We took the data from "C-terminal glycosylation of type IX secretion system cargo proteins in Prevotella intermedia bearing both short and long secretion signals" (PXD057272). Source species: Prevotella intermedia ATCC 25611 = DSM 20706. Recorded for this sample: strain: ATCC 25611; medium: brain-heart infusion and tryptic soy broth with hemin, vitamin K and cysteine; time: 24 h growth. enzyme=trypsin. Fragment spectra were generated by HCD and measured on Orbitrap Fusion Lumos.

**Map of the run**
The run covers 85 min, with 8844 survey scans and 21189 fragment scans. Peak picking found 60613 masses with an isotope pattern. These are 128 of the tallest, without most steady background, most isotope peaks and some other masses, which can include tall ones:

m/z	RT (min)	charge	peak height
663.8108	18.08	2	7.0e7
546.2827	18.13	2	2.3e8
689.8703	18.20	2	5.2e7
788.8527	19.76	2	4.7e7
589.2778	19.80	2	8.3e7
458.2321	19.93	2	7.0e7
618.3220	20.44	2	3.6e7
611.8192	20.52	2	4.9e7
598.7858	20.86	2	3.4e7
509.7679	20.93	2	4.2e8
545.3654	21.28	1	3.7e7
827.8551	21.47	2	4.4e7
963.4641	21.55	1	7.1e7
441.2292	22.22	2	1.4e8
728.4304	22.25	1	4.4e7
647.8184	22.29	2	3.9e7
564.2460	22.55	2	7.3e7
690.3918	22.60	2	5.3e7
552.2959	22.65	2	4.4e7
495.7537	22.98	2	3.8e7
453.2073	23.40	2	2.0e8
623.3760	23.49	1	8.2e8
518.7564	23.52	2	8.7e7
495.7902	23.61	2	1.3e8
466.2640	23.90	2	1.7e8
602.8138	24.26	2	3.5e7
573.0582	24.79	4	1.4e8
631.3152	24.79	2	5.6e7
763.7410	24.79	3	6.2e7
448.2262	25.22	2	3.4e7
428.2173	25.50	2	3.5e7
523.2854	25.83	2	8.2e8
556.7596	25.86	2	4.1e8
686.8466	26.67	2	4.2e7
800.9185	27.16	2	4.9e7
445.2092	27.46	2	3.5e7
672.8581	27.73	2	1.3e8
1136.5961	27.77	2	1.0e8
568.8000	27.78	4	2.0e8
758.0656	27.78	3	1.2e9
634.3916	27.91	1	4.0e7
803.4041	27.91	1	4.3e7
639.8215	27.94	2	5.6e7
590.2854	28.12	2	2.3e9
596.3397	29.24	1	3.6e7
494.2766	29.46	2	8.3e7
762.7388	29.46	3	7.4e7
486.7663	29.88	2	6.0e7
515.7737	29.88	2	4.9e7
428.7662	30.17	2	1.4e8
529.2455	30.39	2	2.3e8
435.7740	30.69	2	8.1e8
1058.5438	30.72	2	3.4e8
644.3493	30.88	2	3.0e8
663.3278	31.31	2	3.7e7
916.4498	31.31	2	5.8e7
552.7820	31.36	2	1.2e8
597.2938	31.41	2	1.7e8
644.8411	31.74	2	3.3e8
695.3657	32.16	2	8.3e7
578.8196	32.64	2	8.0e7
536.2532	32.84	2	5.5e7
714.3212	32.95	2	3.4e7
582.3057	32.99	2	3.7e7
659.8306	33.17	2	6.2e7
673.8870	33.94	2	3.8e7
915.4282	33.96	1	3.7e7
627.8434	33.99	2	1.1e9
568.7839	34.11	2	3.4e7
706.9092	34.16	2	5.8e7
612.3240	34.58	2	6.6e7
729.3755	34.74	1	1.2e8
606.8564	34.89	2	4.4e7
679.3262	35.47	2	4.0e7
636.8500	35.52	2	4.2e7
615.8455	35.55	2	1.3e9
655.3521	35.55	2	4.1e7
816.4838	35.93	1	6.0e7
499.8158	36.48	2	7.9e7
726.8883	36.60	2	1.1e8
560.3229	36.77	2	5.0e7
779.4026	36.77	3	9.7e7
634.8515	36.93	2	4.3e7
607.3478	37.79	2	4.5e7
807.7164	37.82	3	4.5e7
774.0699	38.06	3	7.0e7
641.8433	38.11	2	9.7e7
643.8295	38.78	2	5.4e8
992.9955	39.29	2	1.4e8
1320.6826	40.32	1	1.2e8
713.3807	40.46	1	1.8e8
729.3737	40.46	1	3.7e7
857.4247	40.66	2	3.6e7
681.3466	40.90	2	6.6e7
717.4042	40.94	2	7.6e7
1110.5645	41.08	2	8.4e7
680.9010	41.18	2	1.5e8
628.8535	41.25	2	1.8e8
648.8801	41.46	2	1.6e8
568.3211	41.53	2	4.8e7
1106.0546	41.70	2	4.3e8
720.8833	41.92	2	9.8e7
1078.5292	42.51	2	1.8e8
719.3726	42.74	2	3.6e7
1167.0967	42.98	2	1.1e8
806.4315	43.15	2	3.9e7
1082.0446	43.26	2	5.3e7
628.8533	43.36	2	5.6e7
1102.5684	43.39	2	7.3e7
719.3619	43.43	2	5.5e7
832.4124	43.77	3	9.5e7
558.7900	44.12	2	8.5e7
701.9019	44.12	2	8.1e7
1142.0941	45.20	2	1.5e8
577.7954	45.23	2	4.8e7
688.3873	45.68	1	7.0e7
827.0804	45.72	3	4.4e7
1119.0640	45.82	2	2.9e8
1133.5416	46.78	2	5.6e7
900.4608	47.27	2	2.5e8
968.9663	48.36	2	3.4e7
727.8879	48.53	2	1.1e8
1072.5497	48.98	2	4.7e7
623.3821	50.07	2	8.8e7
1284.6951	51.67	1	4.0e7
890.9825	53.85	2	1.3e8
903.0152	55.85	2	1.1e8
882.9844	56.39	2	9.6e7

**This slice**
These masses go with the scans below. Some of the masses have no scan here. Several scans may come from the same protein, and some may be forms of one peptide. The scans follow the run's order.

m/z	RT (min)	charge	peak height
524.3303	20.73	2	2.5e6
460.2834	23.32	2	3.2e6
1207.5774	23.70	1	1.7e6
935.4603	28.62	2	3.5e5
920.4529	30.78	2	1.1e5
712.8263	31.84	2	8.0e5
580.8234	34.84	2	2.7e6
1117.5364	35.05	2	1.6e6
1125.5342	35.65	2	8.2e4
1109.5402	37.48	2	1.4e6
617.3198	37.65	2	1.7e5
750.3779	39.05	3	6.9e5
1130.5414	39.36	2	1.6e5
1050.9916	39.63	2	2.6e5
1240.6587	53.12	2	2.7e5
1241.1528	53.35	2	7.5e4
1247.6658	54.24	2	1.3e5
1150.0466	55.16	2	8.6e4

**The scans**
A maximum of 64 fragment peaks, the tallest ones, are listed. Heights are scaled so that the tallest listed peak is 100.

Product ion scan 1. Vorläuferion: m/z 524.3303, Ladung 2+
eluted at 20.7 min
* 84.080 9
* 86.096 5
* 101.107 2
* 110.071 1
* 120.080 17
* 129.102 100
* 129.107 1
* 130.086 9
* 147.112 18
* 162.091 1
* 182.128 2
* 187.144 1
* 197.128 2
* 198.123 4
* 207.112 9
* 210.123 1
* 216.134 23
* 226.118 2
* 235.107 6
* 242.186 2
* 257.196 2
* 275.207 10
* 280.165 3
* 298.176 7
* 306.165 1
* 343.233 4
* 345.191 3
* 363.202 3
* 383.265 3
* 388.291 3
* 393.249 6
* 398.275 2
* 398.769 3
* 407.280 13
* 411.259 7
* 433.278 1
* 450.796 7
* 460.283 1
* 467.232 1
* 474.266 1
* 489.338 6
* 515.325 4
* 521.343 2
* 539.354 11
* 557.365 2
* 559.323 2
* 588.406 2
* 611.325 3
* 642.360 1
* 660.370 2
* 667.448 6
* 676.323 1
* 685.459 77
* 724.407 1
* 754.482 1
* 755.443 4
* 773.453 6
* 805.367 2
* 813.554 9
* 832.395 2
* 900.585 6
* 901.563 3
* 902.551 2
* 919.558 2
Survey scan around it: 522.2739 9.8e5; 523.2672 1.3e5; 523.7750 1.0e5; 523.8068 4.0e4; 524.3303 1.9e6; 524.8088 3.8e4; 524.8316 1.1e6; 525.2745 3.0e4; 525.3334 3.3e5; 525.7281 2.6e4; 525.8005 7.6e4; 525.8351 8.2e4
ID: FSKPVTIKK (confident, 99%)
Explained peaks: 147.112 y1 +K, 275.207 y2 +K, 388.291 y3 +I, 489.338 y4 +T, 588.406 y5 +V, 685.459 y6 +P, 343.233 y6^2+, 813.554 y7 +K, 407.280 y7^2+, 900.585 y8 +S, 450.796 y8^2+, 235.107 b2 +FS, 363.202 b3 +K, 559.323 b5 +PV, 280.165 b5^2+, 660.370 b6 +T, 773.453 b7 +I, 129.102 y1-H2O, 130.086 y1-NH3, 257.196 y2-H2O, 667.448 y6-H2O, 398.275 y7-H2O^2+, 398.769 y7-NH3^2+, 345.191 b3-H2O, 642.360 b6-H2O, 755.443 b7-H2O, 207.112 a2, 515.325 precursor-H2O^2+, 197.128 int. PV, 198.123 int. SK-H2O, 216.134 int. SK, 242.186 int. IK, 298.176 int. PVT, 411.259 int. PVTI, 539.354 int. PVTIK, 84.080 imm K-NH3, 86.096 imm L/I, 101.107 imm K, 120.080 imm F

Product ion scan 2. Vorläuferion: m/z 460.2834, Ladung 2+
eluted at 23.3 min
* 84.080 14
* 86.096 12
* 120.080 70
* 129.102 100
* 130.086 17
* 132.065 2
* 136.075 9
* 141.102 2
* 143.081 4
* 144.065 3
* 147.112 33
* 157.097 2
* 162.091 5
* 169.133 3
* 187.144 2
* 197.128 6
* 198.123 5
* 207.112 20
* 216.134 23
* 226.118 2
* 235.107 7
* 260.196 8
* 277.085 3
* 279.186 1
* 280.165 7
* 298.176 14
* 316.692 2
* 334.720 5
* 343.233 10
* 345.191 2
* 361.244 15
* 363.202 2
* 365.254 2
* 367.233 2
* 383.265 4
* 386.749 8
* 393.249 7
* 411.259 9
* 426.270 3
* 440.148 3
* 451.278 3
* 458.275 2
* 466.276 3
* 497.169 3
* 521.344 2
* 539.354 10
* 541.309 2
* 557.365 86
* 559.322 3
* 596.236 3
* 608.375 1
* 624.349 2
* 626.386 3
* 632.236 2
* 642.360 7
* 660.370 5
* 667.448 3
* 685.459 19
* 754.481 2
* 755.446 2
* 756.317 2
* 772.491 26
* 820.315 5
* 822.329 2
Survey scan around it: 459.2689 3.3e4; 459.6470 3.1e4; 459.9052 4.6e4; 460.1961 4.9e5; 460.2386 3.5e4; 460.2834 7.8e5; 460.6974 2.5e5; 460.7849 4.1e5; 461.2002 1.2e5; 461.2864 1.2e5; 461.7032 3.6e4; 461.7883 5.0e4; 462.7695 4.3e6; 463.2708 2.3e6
Compared with scan 1, the neutral mass is about 128.09 Da lighter. The peaks in common include that scan's b2, b3, b5, b5^2+, b6 and y1. Moved by the same mass, divided by the ion's charge: that scan's y3 to 260.196 (y2 here), y4 to 361.244 (y3 here), y6 to 557.365 (y5 here), y6^2+ to 279.186 (y5^2+ here), y7 to 685.459 (y6 here).
ID: FSKPVTIK (confident, 99%)
Explained peaks: 147.112 y1 +K, 260.196 y2 +I, 361.244 y3 +T, 557.365 y5 +PV, 279.186 y5^2+, 685.459 y6 +K, 343.233 y6^2+, 772.491 y7 +S, 386.749 y7^2+, 235.107 b2 +FS, 363.202 b3 +K, 559.322 b5 +PV, 280.165 b5^2+, 660.370 b6 +T, 129.102 y1-H2O, 130.086 y1-NH3, 539.354 y5-H2O, 667.448 y6-H2O, 334.720 y6-NH3^2+, 754.481 y7-H2O, 345.191 b3-H2O, 541.309 b5-H2O, 642.360 b6-H2O, 755.446 b7-H2O, 207.112 a2, 451.278 precursor-H2O^2+, 169.133 int. PV-CO, 197.128 int. PV, 198.123 int. SK-H2O, 216.134 int. SK, 298.176 int. PVT, 411.259 int. PVTI, 426.270 int. KPVT, 84.080 imm K-NH3, 86.096 imm L/I, 120.080 imm F

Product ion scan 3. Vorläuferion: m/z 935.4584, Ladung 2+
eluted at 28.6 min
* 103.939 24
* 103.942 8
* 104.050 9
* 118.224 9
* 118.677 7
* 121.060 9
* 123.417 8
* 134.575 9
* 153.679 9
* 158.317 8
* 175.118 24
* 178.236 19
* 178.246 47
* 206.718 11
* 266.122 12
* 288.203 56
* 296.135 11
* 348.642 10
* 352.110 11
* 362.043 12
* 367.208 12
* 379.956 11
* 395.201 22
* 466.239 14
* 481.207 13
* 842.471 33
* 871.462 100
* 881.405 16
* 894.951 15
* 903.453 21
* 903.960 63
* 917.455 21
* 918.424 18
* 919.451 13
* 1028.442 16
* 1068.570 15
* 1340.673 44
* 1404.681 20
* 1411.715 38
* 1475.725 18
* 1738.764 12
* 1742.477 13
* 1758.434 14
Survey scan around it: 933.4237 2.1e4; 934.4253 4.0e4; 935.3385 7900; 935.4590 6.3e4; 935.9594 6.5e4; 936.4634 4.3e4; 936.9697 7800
ID: VTGHAGTNE(+14.02)M(+15.99)PLQTDLR (unlikely, 35%)
Explained peaks: 175.118 y1 +R, 288.203 y2 +L, 842.471 y7, 1404.681 y12, 1475.725 y13 +A, 395.201 b4, 466.239 b5 +A, 881.405 b9, 1028.442 b10 +M(+15.99), 1068.570 y9-CH4SO, 1340.673 y12-CH4SO, 1411.715 y13-CH4SO, 367.208 a4, 903.453 precursor-CH4SO^2+, 266.122 int. GHA, 296.135 int. TGH, 104.050 imm M

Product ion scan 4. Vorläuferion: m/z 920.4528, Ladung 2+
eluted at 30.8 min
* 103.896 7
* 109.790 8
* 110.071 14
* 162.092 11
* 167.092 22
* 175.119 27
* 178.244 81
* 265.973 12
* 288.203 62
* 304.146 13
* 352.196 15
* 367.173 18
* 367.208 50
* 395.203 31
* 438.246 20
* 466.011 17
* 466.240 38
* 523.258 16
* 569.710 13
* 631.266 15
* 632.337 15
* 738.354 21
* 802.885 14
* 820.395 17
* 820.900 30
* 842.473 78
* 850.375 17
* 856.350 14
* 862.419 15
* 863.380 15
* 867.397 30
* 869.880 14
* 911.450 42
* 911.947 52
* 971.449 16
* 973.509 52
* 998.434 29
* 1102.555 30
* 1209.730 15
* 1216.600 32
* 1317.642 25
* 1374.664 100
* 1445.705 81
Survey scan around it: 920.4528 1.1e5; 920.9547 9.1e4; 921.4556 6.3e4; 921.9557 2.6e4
ID: VTGHAGTNEMPLQTDLR (confident, 99%)
Explained peaks: 175.119 y1 +R, 288.203 y2 +L, 632.337 y5 +QTD, 842.473 y7 +PL, 973.509 y8 +M, 1102.555 y9 +E, 1216.600 y10 +N, 1317.642 y11 +T, 1374.664 y12 +G, 1445.705 y13 +A, 820.395 y15^2+ +GH, 395.203 b4, 466.240 b5 +A, 523.258 b6 +G, 738.354 b8 +TN, 867.397 b9 +E, 998.434 b10 +M, 850.375 b9-NH3, 367.208 a4, 438.246 a5, 911.450 precursor-H2O^2+, 911.947 precursor-NH3^2+, 367.173 int. TGHA, 110.071 imm H, 820.900 y15^2+ isotope

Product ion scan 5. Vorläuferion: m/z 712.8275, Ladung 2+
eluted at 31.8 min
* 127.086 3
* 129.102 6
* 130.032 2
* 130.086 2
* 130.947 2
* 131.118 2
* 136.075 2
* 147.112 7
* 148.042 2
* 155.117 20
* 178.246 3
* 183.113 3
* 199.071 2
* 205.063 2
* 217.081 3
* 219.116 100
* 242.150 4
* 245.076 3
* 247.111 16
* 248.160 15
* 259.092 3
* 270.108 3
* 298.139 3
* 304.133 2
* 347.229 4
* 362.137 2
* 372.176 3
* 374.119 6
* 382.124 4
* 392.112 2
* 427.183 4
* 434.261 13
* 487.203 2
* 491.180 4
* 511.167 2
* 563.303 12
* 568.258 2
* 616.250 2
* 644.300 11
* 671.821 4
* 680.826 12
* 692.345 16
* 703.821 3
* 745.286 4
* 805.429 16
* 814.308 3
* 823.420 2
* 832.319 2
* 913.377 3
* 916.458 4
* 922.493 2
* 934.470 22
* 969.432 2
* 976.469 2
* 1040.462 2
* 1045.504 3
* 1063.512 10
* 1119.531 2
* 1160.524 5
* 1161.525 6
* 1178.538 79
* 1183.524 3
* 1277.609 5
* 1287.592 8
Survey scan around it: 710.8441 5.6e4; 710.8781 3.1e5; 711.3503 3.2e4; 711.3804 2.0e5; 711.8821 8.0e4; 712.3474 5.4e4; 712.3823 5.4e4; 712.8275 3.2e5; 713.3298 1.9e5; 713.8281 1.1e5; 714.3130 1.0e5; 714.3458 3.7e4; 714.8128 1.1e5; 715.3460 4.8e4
ID: EYNTPQEESSLK (likely, 80%)
Explained peaks: 147.112 y1 +K, 347.229 y3 +SL, 434.261 y4 +S, 563.303 y5 +E, 692.345 y6 +E, 129.102 y1-H2O, 130.086 y1-NH3, 1277.609 y11-H2O, 491.180 b4-NH3, 703.821 precursor-H2O^2+, 136.075 imm Y

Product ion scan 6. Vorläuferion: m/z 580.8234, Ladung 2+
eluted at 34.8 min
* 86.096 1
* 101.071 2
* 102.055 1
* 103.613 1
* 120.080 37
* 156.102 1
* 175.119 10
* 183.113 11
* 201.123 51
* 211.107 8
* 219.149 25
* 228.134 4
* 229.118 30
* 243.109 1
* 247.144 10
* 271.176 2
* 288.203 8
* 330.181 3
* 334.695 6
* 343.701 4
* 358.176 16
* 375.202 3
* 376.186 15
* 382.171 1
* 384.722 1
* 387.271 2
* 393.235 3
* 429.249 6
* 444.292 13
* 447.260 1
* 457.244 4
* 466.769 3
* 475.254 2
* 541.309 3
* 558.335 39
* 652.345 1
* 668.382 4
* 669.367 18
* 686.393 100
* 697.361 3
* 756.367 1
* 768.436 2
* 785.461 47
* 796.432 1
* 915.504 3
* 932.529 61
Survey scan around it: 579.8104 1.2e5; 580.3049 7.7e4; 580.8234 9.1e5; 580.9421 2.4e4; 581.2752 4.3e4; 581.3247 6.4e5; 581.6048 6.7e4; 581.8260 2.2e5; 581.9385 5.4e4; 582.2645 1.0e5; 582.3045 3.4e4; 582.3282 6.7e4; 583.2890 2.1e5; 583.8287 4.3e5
ID: EVFVQNGVIR (confident, 99%)
Explained peaks: 175.119 y1 +R, 288.203 y2 +I, 387.271 y3 +V, 444.292 y4 +G, 558.335 y5 +N, 686.393 y6 +Q, 343.701 y6^2+, 785.461 y7 +V, 393.235 y7^2+, 932.529 y8 +F, 466.769 y8^2+, 229.118 b2 +EV, 376.186 b3 +F, 475.254 b4 +V, 271.176 y2-NH3, 541.309 y5-NH3, 669.367 y6-NH3, 768.436 y7-NH3, 384.722 y7-NH3^2+, 915.504 y8-NH3, 211.107 b2-H2O, 358.176 b3-H2O, 457.244 b4-H2O, 756.367 b7-H2O, 102.055 a1, 201.123 a2, 447.260 a4, 219.149 int. VF-CO, 228.134 int. VQ, 243.109 int. QN, 247.144 int. VF, 375.202 int. FVQ, 86.096 imm L/I, 101.071 imm Q, 120.080 imm F

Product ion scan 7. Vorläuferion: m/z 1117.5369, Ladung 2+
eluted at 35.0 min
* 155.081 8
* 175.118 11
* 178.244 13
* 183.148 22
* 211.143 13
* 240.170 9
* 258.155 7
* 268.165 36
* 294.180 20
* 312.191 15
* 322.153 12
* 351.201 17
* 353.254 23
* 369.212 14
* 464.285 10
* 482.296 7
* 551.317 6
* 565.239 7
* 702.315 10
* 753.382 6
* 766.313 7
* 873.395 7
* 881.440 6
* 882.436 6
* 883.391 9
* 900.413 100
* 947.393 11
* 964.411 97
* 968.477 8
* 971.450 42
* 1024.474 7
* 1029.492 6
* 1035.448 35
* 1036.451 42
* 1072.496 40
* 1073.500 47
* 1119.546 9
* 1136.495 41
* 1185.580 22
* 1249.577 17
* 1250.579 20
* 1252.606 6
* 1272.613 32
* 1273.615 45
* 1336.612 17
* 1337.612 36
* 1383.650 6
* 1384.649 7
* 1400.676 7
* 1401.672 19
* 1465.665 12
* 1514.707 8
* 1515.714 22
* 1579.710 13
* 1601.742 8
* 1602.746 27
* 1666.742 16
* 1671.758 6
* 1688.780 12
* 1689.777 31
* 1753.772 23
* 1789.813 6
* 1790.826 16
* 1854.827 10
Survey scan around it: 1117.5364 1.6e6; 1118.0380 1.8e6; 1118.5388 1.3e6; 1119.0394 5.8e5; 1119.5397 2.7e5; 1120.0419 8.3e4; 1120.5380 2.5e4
ID: LGPLTSSNQSLTAPTSNNEM(+15.99)R (probable, 95%)
Explained peaks: 175.118 y1 +R, 322.153 y2 +M(+15.99), 565.239 y4 +NE, 766.313 y6 +SN, 964.411 y8 +PT, 1035.448 y9 +A, 1136.495 y10 +T, 1249.577 y11 +L, 1336.612 y12 +S, 268.165 b3 +LGP, 482.296 b5 +LT, 258.155 y2-CH4SO, 702.315 y6-CH4SO, 900.413 y8-CH4SO, 947.393 y8-NH3, 971.450 y9-CH4SO, 1072.496 y10-CH4SO, 1185.580 y11-CH4SO, 1272.613 y12-CH4SO, 1400.676 y13-CH4SO, 1514.707 y14-CH4SO, 1601.742 y15-CH4SO, 1688.780 y16-CH4SO, 1789.813 y17-CH4SO, 464.285 b5-H2O, 551.317 b6-H2O, 753.382 b8-NH3, 881.440 b9-NH3, 240.170 a3, 294.180 int. PLT-H2O, 312.191 int. PLT, 369.212 int. GPLT, 882.436 b9-NH3 isotope, 1036.451 y9 isotope, 1073.500 y10-CH4SO isotope, 1250.579 y11 isotope, 1273.615 y12-CH4SO isotope

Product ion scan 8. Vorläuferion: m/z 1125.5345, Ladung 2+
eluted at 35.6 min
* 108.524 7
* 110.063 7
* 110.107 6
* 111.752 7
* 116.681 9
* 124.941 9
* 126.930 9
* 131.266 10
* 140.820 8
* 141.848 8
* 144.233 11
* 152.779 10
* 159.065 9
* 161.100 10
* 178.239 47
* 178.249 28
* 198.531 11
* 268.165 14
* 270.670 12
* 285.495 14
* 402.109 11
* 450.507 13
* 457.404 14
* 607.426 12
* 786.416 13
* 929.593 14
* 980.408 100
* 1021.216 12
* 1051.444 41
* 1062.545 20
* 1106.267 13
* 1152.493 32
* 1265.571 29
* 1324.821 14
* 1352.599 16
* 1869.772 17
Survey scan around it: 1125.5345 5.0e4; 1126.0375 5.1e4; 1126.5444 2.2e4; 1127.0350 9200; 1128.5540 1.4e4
ID: LGPLTSSNQSLTAPTSNNEM(+31.99)R (unlikely, 35%)
Explained peaks: 980.408 y8, 1051.444 y9 +A, 1152.493 y10 +T, 1265.571 y11 +L, 1352.599 y12 +S, 268.165 b3 +LGP

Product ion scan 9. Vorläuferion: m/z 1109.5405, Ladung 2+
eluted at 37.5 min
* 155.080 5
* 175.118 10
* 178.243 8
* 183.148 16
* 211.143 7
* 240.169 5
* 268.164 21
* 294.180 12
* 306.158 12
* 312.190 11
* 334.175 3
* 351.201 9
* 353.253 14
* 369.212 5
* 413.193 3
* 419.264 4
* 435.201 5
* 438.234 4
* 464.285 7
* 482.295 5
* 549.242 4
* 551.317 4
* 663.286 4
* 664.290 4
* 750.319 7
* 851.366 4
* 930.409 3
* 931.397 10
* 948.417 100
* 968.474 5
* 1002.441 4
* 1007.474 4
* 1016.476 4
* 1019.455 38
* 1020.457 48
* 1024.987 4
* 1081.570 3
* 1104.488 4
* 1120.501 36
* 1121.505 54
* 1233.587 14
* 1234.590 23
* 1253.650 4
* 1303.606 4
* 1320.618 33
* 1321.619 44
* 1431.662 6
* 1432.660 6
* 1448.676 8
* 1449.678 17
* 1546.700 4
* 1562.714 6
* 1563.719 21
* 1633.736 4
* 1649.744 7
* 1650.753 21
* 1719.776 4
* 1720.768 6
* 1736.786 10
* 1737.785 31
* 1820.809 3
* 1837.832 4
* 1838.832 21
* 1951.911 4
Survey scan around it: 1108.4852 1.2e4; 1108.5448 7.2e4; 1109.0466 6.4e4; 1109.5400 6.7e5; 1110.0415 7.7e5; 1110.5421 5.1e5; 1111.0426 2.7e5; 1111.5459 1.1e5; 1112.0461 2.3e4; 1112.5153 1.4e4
Against scan 7, the neutral mass is about 15.99 Da lighter. Shared peaks include that scan's b3, b5 and y1. Shifted by that mass: scan 7's y2 to 306.158, y4 to 549.242, y6 to 750.319, y8 to 948.417, y9 to 1019.455.
ID: LGPLTSSNQSLTAPTSNNEMR (confident, 99%)
Explained peaks: 175.118 y1 +R, 306.158 y2 +M, 435.201 y3 +E, 549.242 y4 +N, 663.286 y5 +N, 750.319 y6 +S, 851.366 y7 +T, 948.417 y8 +P, 1019.455 y9 +A, 1120.501 y10 +T, 1233.587 y11 +L, 1320.618 y12 +S, 1448.676 y13 +Q, 1562.714 y14 +N, 1649.744 y15 +S, 1736.786 y16 +S, 1837.832 y17 +T, 268.164 b3 +LGP, 482.295 b5 +LT, 930.409 y8-H2O, 931.397 y8-NH3, 1431.662 y13-NH3, 1820.809 y17-NH3, 464.285 b5-H2O, 551.317 b6-H2O, 968.474 b10-NH3, 240.169 a3, 155.080 int. GP, 183.148 int. PL-CO, 211.143 int. PL, 294.180 int. PLT-H2O, 312.190 int. PLT, 369.212 int. GPLT, 1020.457 y9 isotope, 1321.619 y12 isotope, 1432.660 y13-NH3 isotope

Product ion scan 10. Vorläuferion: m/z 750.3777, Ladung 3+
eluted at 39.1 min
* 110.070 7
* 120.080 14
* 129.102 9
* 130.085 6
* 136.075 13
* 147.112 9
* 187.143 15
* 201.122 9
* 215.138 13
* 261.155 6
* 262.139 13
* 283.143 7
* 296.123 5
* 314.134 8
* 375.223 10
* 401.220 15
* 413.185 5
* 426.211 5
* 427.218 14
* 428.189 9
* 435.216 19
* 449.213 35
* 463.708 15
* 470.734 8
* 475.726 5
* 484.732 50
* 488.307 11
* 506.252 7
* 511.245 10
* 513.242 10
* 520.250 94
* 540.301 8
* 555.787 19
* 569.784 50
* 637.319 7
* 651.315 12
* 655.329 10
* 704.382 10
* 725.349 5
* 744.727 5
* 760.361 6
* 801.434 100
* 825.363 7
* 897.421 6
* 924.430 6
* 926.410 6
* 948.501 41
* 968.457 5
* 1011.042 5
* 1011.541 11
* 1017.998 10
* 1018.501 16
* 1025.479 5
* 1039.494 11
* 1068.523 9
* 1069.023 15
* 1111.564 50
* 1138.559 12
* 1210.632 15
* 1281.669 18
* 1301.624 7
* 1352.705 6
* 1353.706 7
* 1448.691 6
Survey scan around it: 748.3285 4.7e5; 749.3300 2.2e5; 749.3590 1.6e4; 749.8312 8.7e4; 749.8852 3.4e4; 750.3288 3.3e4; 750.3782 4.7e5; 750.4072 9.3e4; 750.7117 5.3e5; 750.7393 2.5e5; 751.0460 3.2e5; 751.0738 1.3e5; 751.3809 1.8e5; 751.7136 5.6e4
ID: ITGSHTYHAAVYFPSELLDK (confident, 99%)
Explained peaks: 147.112 y1 +K, 262.139 y2 +D, 375.223 y3 +L, 488.307 y4 +L, 704.382 y6 +SE, 801.434 y7 +P, 401.220 y7^2+, 948.501 y8 +F, 1111.564 y9 +Y, 1210.632 y10 +V, 1281.669 y11 +A, 1352.705 y12 +A, 1017.998 y18^2+, 1068.523 y19^2+ +T, 215.138 b2 +IT, 760.361 b7, 897.421 b8 +H, 449.213 b8^2+, 968.457 b9 +A, 484.732 b9^2+, 1039.494 b10 +A, 520.250 b10^2+, 1138.559 b11 +V, 569.784 b11^2+, 1301.624 b12 +Y, 651.315 b12^2+, 1448.691 b13 +F, 129.102 y1-H2O, 130.085 y1-NH3, 475.726 b9-H2O^2+, 511.245 b10-H2O^2+, 187.143 a2, 296.123 int. PSE-H2O, 314.134 int. PSE, 427.218 int. PSEL, 540.301 int. PSELL, 655.329 int. PSELLD, 110.070 imm H, 120.080 imm F, 136.075 imm Y, 1018.501 y18^2+ isotope, 1069.023 y19^2+ isotope, 1353.706 y12 isotope

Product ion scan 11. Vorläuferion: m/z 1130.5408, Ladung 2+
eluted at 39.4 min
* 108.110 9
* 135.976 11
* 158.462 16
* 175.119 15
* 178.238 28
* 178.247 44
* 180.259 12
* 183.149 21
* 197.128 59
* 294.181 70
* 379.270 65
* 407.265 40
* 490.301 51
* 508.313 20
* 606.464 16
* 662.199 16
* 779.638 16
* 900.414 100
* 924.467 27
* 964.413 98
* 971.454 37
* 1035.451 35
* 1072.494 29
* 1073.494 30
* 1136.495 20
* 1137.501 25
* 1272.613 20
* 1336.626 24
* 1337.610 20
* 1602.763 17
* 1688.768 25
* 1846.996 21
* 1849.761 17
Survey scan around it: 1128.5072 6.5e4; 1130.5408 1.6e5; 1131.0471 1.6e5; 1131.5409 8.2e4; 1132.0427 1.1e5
ID: (+26.02)-LGPLTSSNQSLTAPTSNNEM(+15.99)R (unlikely, 35%)
Explained peaks: 175.119 y1 +R, 964.413 y8, 1035.451 y9 +A, 1136.495 y10 +T, 1336.626 y12 +SL, 197.128 b2 +(+26.02)-LG, 294.181 b3 +P, 407.265 b4 +L, 508.313 b5 +T, 924.467 b9, 900.414 y8-CH4SO, 971.454 y9-CH4SO, 1072.494 y10-CH4SO, 1272.613 y12-CH4SO, 490.301 b5-H2O, 379.270 a4, 1073.494 y10-CH4SO isotope, 1137.501 y10 isotope

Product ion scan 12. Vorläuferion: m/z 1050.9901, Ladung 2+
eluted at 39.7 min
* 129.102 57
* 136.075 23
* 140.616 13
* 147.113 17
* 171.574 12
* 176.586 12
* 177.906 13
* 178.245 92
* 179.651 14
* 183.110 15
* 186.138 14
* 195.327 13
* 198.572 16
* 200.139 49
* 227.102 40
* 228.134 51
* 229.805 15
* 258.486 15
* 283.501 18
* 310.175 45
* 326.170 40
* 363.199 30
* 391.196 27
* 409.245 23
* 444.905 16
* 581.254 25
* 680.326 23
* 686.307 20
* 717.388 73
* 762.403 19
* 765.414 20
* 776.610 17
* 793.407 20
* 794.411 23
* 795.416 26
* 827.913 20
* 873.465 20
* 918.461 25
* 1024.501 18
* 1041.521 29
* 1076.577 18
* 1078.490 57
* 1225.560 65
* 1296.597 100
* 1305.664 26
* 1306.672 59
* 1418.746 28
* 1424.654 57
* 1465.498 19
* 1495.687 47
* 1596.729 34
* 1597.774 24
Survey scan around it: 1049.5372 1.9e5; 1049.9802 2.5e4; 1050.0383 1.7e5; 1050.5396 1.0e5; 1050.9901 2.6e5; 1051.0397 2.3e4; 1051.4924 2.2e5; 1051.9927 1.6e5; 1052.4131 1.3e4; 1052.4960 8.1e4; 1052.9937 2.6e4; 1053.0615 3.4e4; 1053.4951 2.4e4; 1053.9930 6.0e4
ID: NIYNTAQAFC(+57.02)SNPSGITSR (confident, 99%)
Explained peaks: 363.199 y3 +TSR, 717.388 y7, 918.461 y9 +SN, 1078.490 y10 +C(+57.02), 1225.560 y11 +F, 1296.597 y12 +A, 1424.654 y13 +Q, 1495.687 y14 +A, 1596.729 y15 +T, 228.134 b2 +NI, 391.196 b3 +Y, 200.139 a2, 136.075 imm Y

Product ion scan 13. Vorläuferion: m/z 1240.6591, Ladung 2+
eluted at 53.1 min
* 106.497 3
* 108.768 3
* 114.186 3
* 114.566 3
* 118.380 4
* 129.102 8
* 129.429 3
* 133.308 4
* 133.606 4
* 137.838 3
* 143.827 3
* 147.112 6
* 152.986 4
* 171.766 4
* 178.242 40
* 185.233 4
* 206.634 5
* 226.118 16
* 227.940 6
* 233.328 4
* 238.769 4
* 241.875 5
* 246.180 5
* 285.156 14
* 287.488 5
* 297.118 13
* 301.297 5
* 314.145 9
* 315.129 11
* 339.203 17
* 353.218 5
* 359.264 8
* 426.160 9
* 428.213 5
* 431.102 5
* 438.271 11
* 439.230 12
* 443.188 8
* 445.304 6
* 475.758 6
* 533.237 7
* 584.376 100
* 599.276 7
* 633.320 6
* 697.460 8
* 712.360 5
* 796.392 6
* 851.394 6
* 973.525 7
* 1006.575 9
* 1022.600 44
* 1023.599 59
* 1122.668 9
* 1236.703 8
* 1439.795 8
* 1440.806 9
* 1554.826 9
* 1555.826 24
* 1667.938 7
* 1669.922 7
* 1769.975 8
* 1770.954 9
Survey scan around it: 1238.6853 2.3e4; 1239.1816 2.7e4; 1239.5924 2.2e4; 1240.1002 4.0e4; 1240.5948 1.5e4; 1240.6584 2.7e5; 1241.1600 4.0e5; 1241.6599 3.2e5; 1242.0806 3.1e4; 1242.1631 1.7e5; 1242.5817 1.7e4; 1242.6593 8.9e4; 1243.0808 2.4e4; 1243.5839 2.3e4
ID: GVQGQEITLDGFNVPNNIPQLVK (confident, 99%)
Explained peaks: 147.112 y1 +K, 246.180 y2 +V, 359.264 y3 +L, 584.376 y5 +PQ, 697.460 y6 +I, 1022.600 y9 +PNN, 1439.795 y13, 1554.826 y14 +D, 285.156 b3 +GVQ, 599.276 b6 +GQE, 712.360 b7 +I, 129.102 a2, 297.118 int. GQE-H2O, 314.145 int. QGQ, 315.129 int. GQE, 339.203 int. IPQ, 428.213 int. GQEI, 438.271 int. PQLV, 439.230 int. PNNI, 443.188 int. QGQE, 1440.806 y13 isotope

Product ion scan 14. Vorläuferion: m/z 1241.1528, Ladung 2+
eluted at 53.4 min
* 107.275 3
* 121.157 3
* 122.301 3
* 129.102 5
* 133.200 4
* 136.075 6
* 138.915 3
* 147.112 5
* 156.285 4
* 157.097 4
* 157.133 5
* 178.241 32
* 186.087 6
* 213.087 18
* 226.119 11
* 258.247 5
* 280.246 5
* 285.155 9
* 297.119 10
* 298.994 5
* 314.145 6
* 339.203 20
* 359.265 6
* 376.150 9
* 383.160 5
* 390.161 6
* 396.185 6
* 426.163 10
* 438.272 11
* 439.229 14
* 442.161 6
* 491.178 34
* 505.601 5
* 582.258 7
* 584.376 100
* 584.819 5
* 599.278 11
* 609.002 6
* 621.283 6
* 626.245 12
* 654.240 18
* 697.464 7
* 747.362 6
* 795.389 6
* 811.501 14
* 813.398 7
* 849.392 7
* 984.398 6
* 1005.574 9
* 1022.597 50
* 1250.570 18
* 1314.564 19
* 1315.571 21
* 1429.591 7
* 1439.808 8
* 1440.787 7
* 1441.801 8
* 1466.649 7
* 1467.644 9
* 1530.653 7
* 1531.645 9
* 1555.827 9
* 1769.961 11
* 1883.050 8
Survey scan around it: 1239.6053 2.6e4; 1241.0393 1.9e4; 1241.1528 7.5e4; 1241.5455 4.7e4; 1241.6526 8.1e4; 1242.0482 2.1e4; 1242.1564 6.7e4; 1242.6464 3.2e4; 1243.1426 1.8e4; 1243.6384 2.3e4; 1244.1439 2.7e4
Against scan 13, the neutral mass is about 0.99 Da heavier. The peaks in common include that scan's b3, b6, y1, y3, y5, y6 and y9. Shifted by that mass: that scan's y13 to 1440.787, y14 to 1555.827.
ID: GVQGQEITLDGFN(+0.98)VPNNIPQLVK (probable, 90%)
Explained peaks: 147.112 y1 +K, 359.265 y3 +LV, 584.376 y5 +PQ, 697.464 y6 +I, 811.501 y7 +N, 1022.597 y9 +PN, 1440.787 y13, 1555.827 y14 +D, 1769.961 y16 +TL, 1883.050 y17 +I, 157.097 b2 +GV, 285.155 b3 +Q, 599.278 b6 +GQE, 813.398 b8 +IT, 1005.574 y9-NH3, 582.258 b6-NH3, 795.389 b8-H2O, 129.102 a2, 314.145 int. QGQ, 339.203 int. IPQ, 438.272 int. PQLV, 439.229 int. PNNI, 1441.801 y13 isotope

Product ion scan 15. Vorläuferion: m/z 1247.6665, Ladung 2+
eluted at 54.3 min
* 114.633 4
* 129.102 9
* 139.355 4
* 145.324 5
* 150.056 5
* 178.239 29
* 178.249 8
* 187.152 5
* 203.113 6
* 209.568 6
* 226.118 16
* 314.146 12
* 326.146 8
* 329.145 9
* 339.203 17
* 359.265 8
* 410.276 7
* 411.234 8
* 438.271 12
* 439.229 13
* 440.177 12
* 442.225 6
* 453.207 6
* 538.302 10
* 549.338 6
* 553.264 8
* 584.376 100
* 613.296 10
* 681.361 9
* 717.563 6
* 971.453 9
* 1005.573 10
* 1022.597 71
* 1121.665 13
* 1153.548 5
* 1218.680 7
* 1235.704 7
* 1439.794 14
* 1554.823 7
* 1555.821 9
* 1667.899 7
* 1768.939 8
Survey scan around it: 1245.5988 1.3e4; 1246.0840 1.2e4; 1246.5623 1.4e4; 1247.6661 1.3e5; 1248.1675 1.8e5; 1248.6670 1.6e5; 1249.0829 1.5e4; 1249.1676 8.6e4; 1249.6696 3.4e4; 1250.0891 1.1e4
ID: GIQGQEITLDGFNVPNNIPQLVK (probable, 90%)
Explained peaks: 359.265 y3 +LVK, 584.376 y5 +PQ, 1022.597 y9, 1121.665 y10 +V, 1235.704 y11 +N, 1439.794 y13 +GF, 1554.823 y14 +D, 1667.899 y15 +L, 1768.939 y16 +T, 613.296 b6, 129.102 y1-H2O, 1005.573 y9-NH3, 1218.680 y11-NH3, 226.118 int. PQ, 314.146 int. QGQ, 326.146 int. PNN, 339.203 int. IPQ, 438.271 int. PQLV, 439.229 int. PNNI, 1555.821 y14 isotope

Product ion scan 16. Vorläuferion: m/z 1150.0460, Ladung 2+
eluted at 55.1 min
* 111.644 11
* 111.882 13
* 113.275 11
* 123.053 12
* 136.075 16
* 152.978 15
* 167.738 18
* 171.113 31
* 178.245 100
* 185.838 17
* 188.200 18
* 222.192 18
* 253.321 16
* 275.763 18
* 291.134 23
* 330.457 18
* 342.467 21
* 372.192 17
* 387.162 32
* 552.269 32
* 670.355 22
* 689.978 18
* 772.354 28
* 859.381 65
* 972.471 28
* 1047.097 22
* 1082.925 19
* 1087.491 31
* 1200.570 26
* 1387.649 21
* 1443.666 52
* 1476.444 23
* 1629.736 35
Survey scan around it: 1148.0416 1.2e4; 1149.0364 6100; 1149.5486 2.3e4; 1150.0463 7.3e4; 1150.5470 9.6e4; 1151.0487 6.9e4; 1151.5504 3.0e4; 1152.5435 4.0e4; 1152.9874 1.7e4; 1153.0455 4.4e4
ID: no peptide assigned

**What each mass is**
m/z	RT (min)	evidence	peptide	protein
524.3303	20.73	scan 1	FSKPVTIKK	Hemin-binding protein (A0A2A6EFX2)
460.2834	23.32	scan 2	FSKPVTIK	Hemin-binding protein (A0A2A6EFX2)
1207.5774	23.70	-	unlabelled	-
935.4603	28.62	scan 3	VTGHAGTNE(+14.02)M(+15.99)PLQTDLR (only a guess)	Hemin-binding protein (A0A2A6EFX2), if the peptide is right
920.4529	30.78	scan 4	VTGHAGTNEMPLQTDLR	Hemin-binding protein (A0A2A6EFX2)
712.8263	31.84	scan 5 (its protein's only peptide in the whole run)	EYNTPQEESSLK (uncertain)	Flippase (A0A2G8ICR1), if the peptide is right (rests on one peptide)
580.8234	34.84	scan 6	EVFVQNGVIR	a variant or close relative of Hemin-binding protein (A0A2A6EFX2)
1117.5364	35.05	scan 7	LGPLTSSNQSLTAPTSNNEM(+15.99)R	Hemin-binding protein (A0A2A6EFX2)
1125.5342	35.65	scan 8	LGPLTSSNQSLTAPTSNNEM(+31.99)R (only a guess)	Hemin-binding protein (A0A2A6EFX2), if the peptide is right
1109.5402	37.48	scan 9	LGPLTSSNQSLTAPTSNNEMR	Hemin-binding protein (A0A2A6EFX2)
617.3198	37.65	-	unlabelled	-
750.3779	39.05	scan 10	ITGSHTYHAAVYFPSELLDK	Hemin-binding protein (A0A2A6EFX2)
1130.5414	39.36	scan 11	(+26.02)-LGPLTSSNQSLTAPTSNNEM(+15.99)R (only a guess)	Hemin-binding protein (A0A2A6EFX2), if the peptide is right
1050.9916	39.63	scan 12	NIYNTAQAFC(+57.02)SNPSGITSR	a variant or close relative of Hemin-binding protein (A0A2A6EFX2)
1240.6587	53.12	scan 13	GVQGQEITLDGFNVPNNIPQLVK	Hemin-binding protein (A0A2A6EFX2)
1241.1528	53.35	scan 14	GVQGQEITLDGFN(+0.98)VPNNIPQLVK	Hemin-binding protein (A0A2A6EFX2)
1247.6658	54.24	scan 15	GIQGQEITLDGFNVPNNIPQLVK	a variant or close relative of Hemin-binding protein (A0A2A6EFX2)
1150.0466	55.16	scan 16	unlabelled	-

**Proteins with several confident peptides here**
- Scans 1, 2, 4, 6, 7, 9, 10, 12, 13, 14 and 15: 9 peptides of Hemin-binding protein (CLI71_05845, A0A2A6EFX2) or of its close relatives. Scans 3, 8 and 11 may belong here too.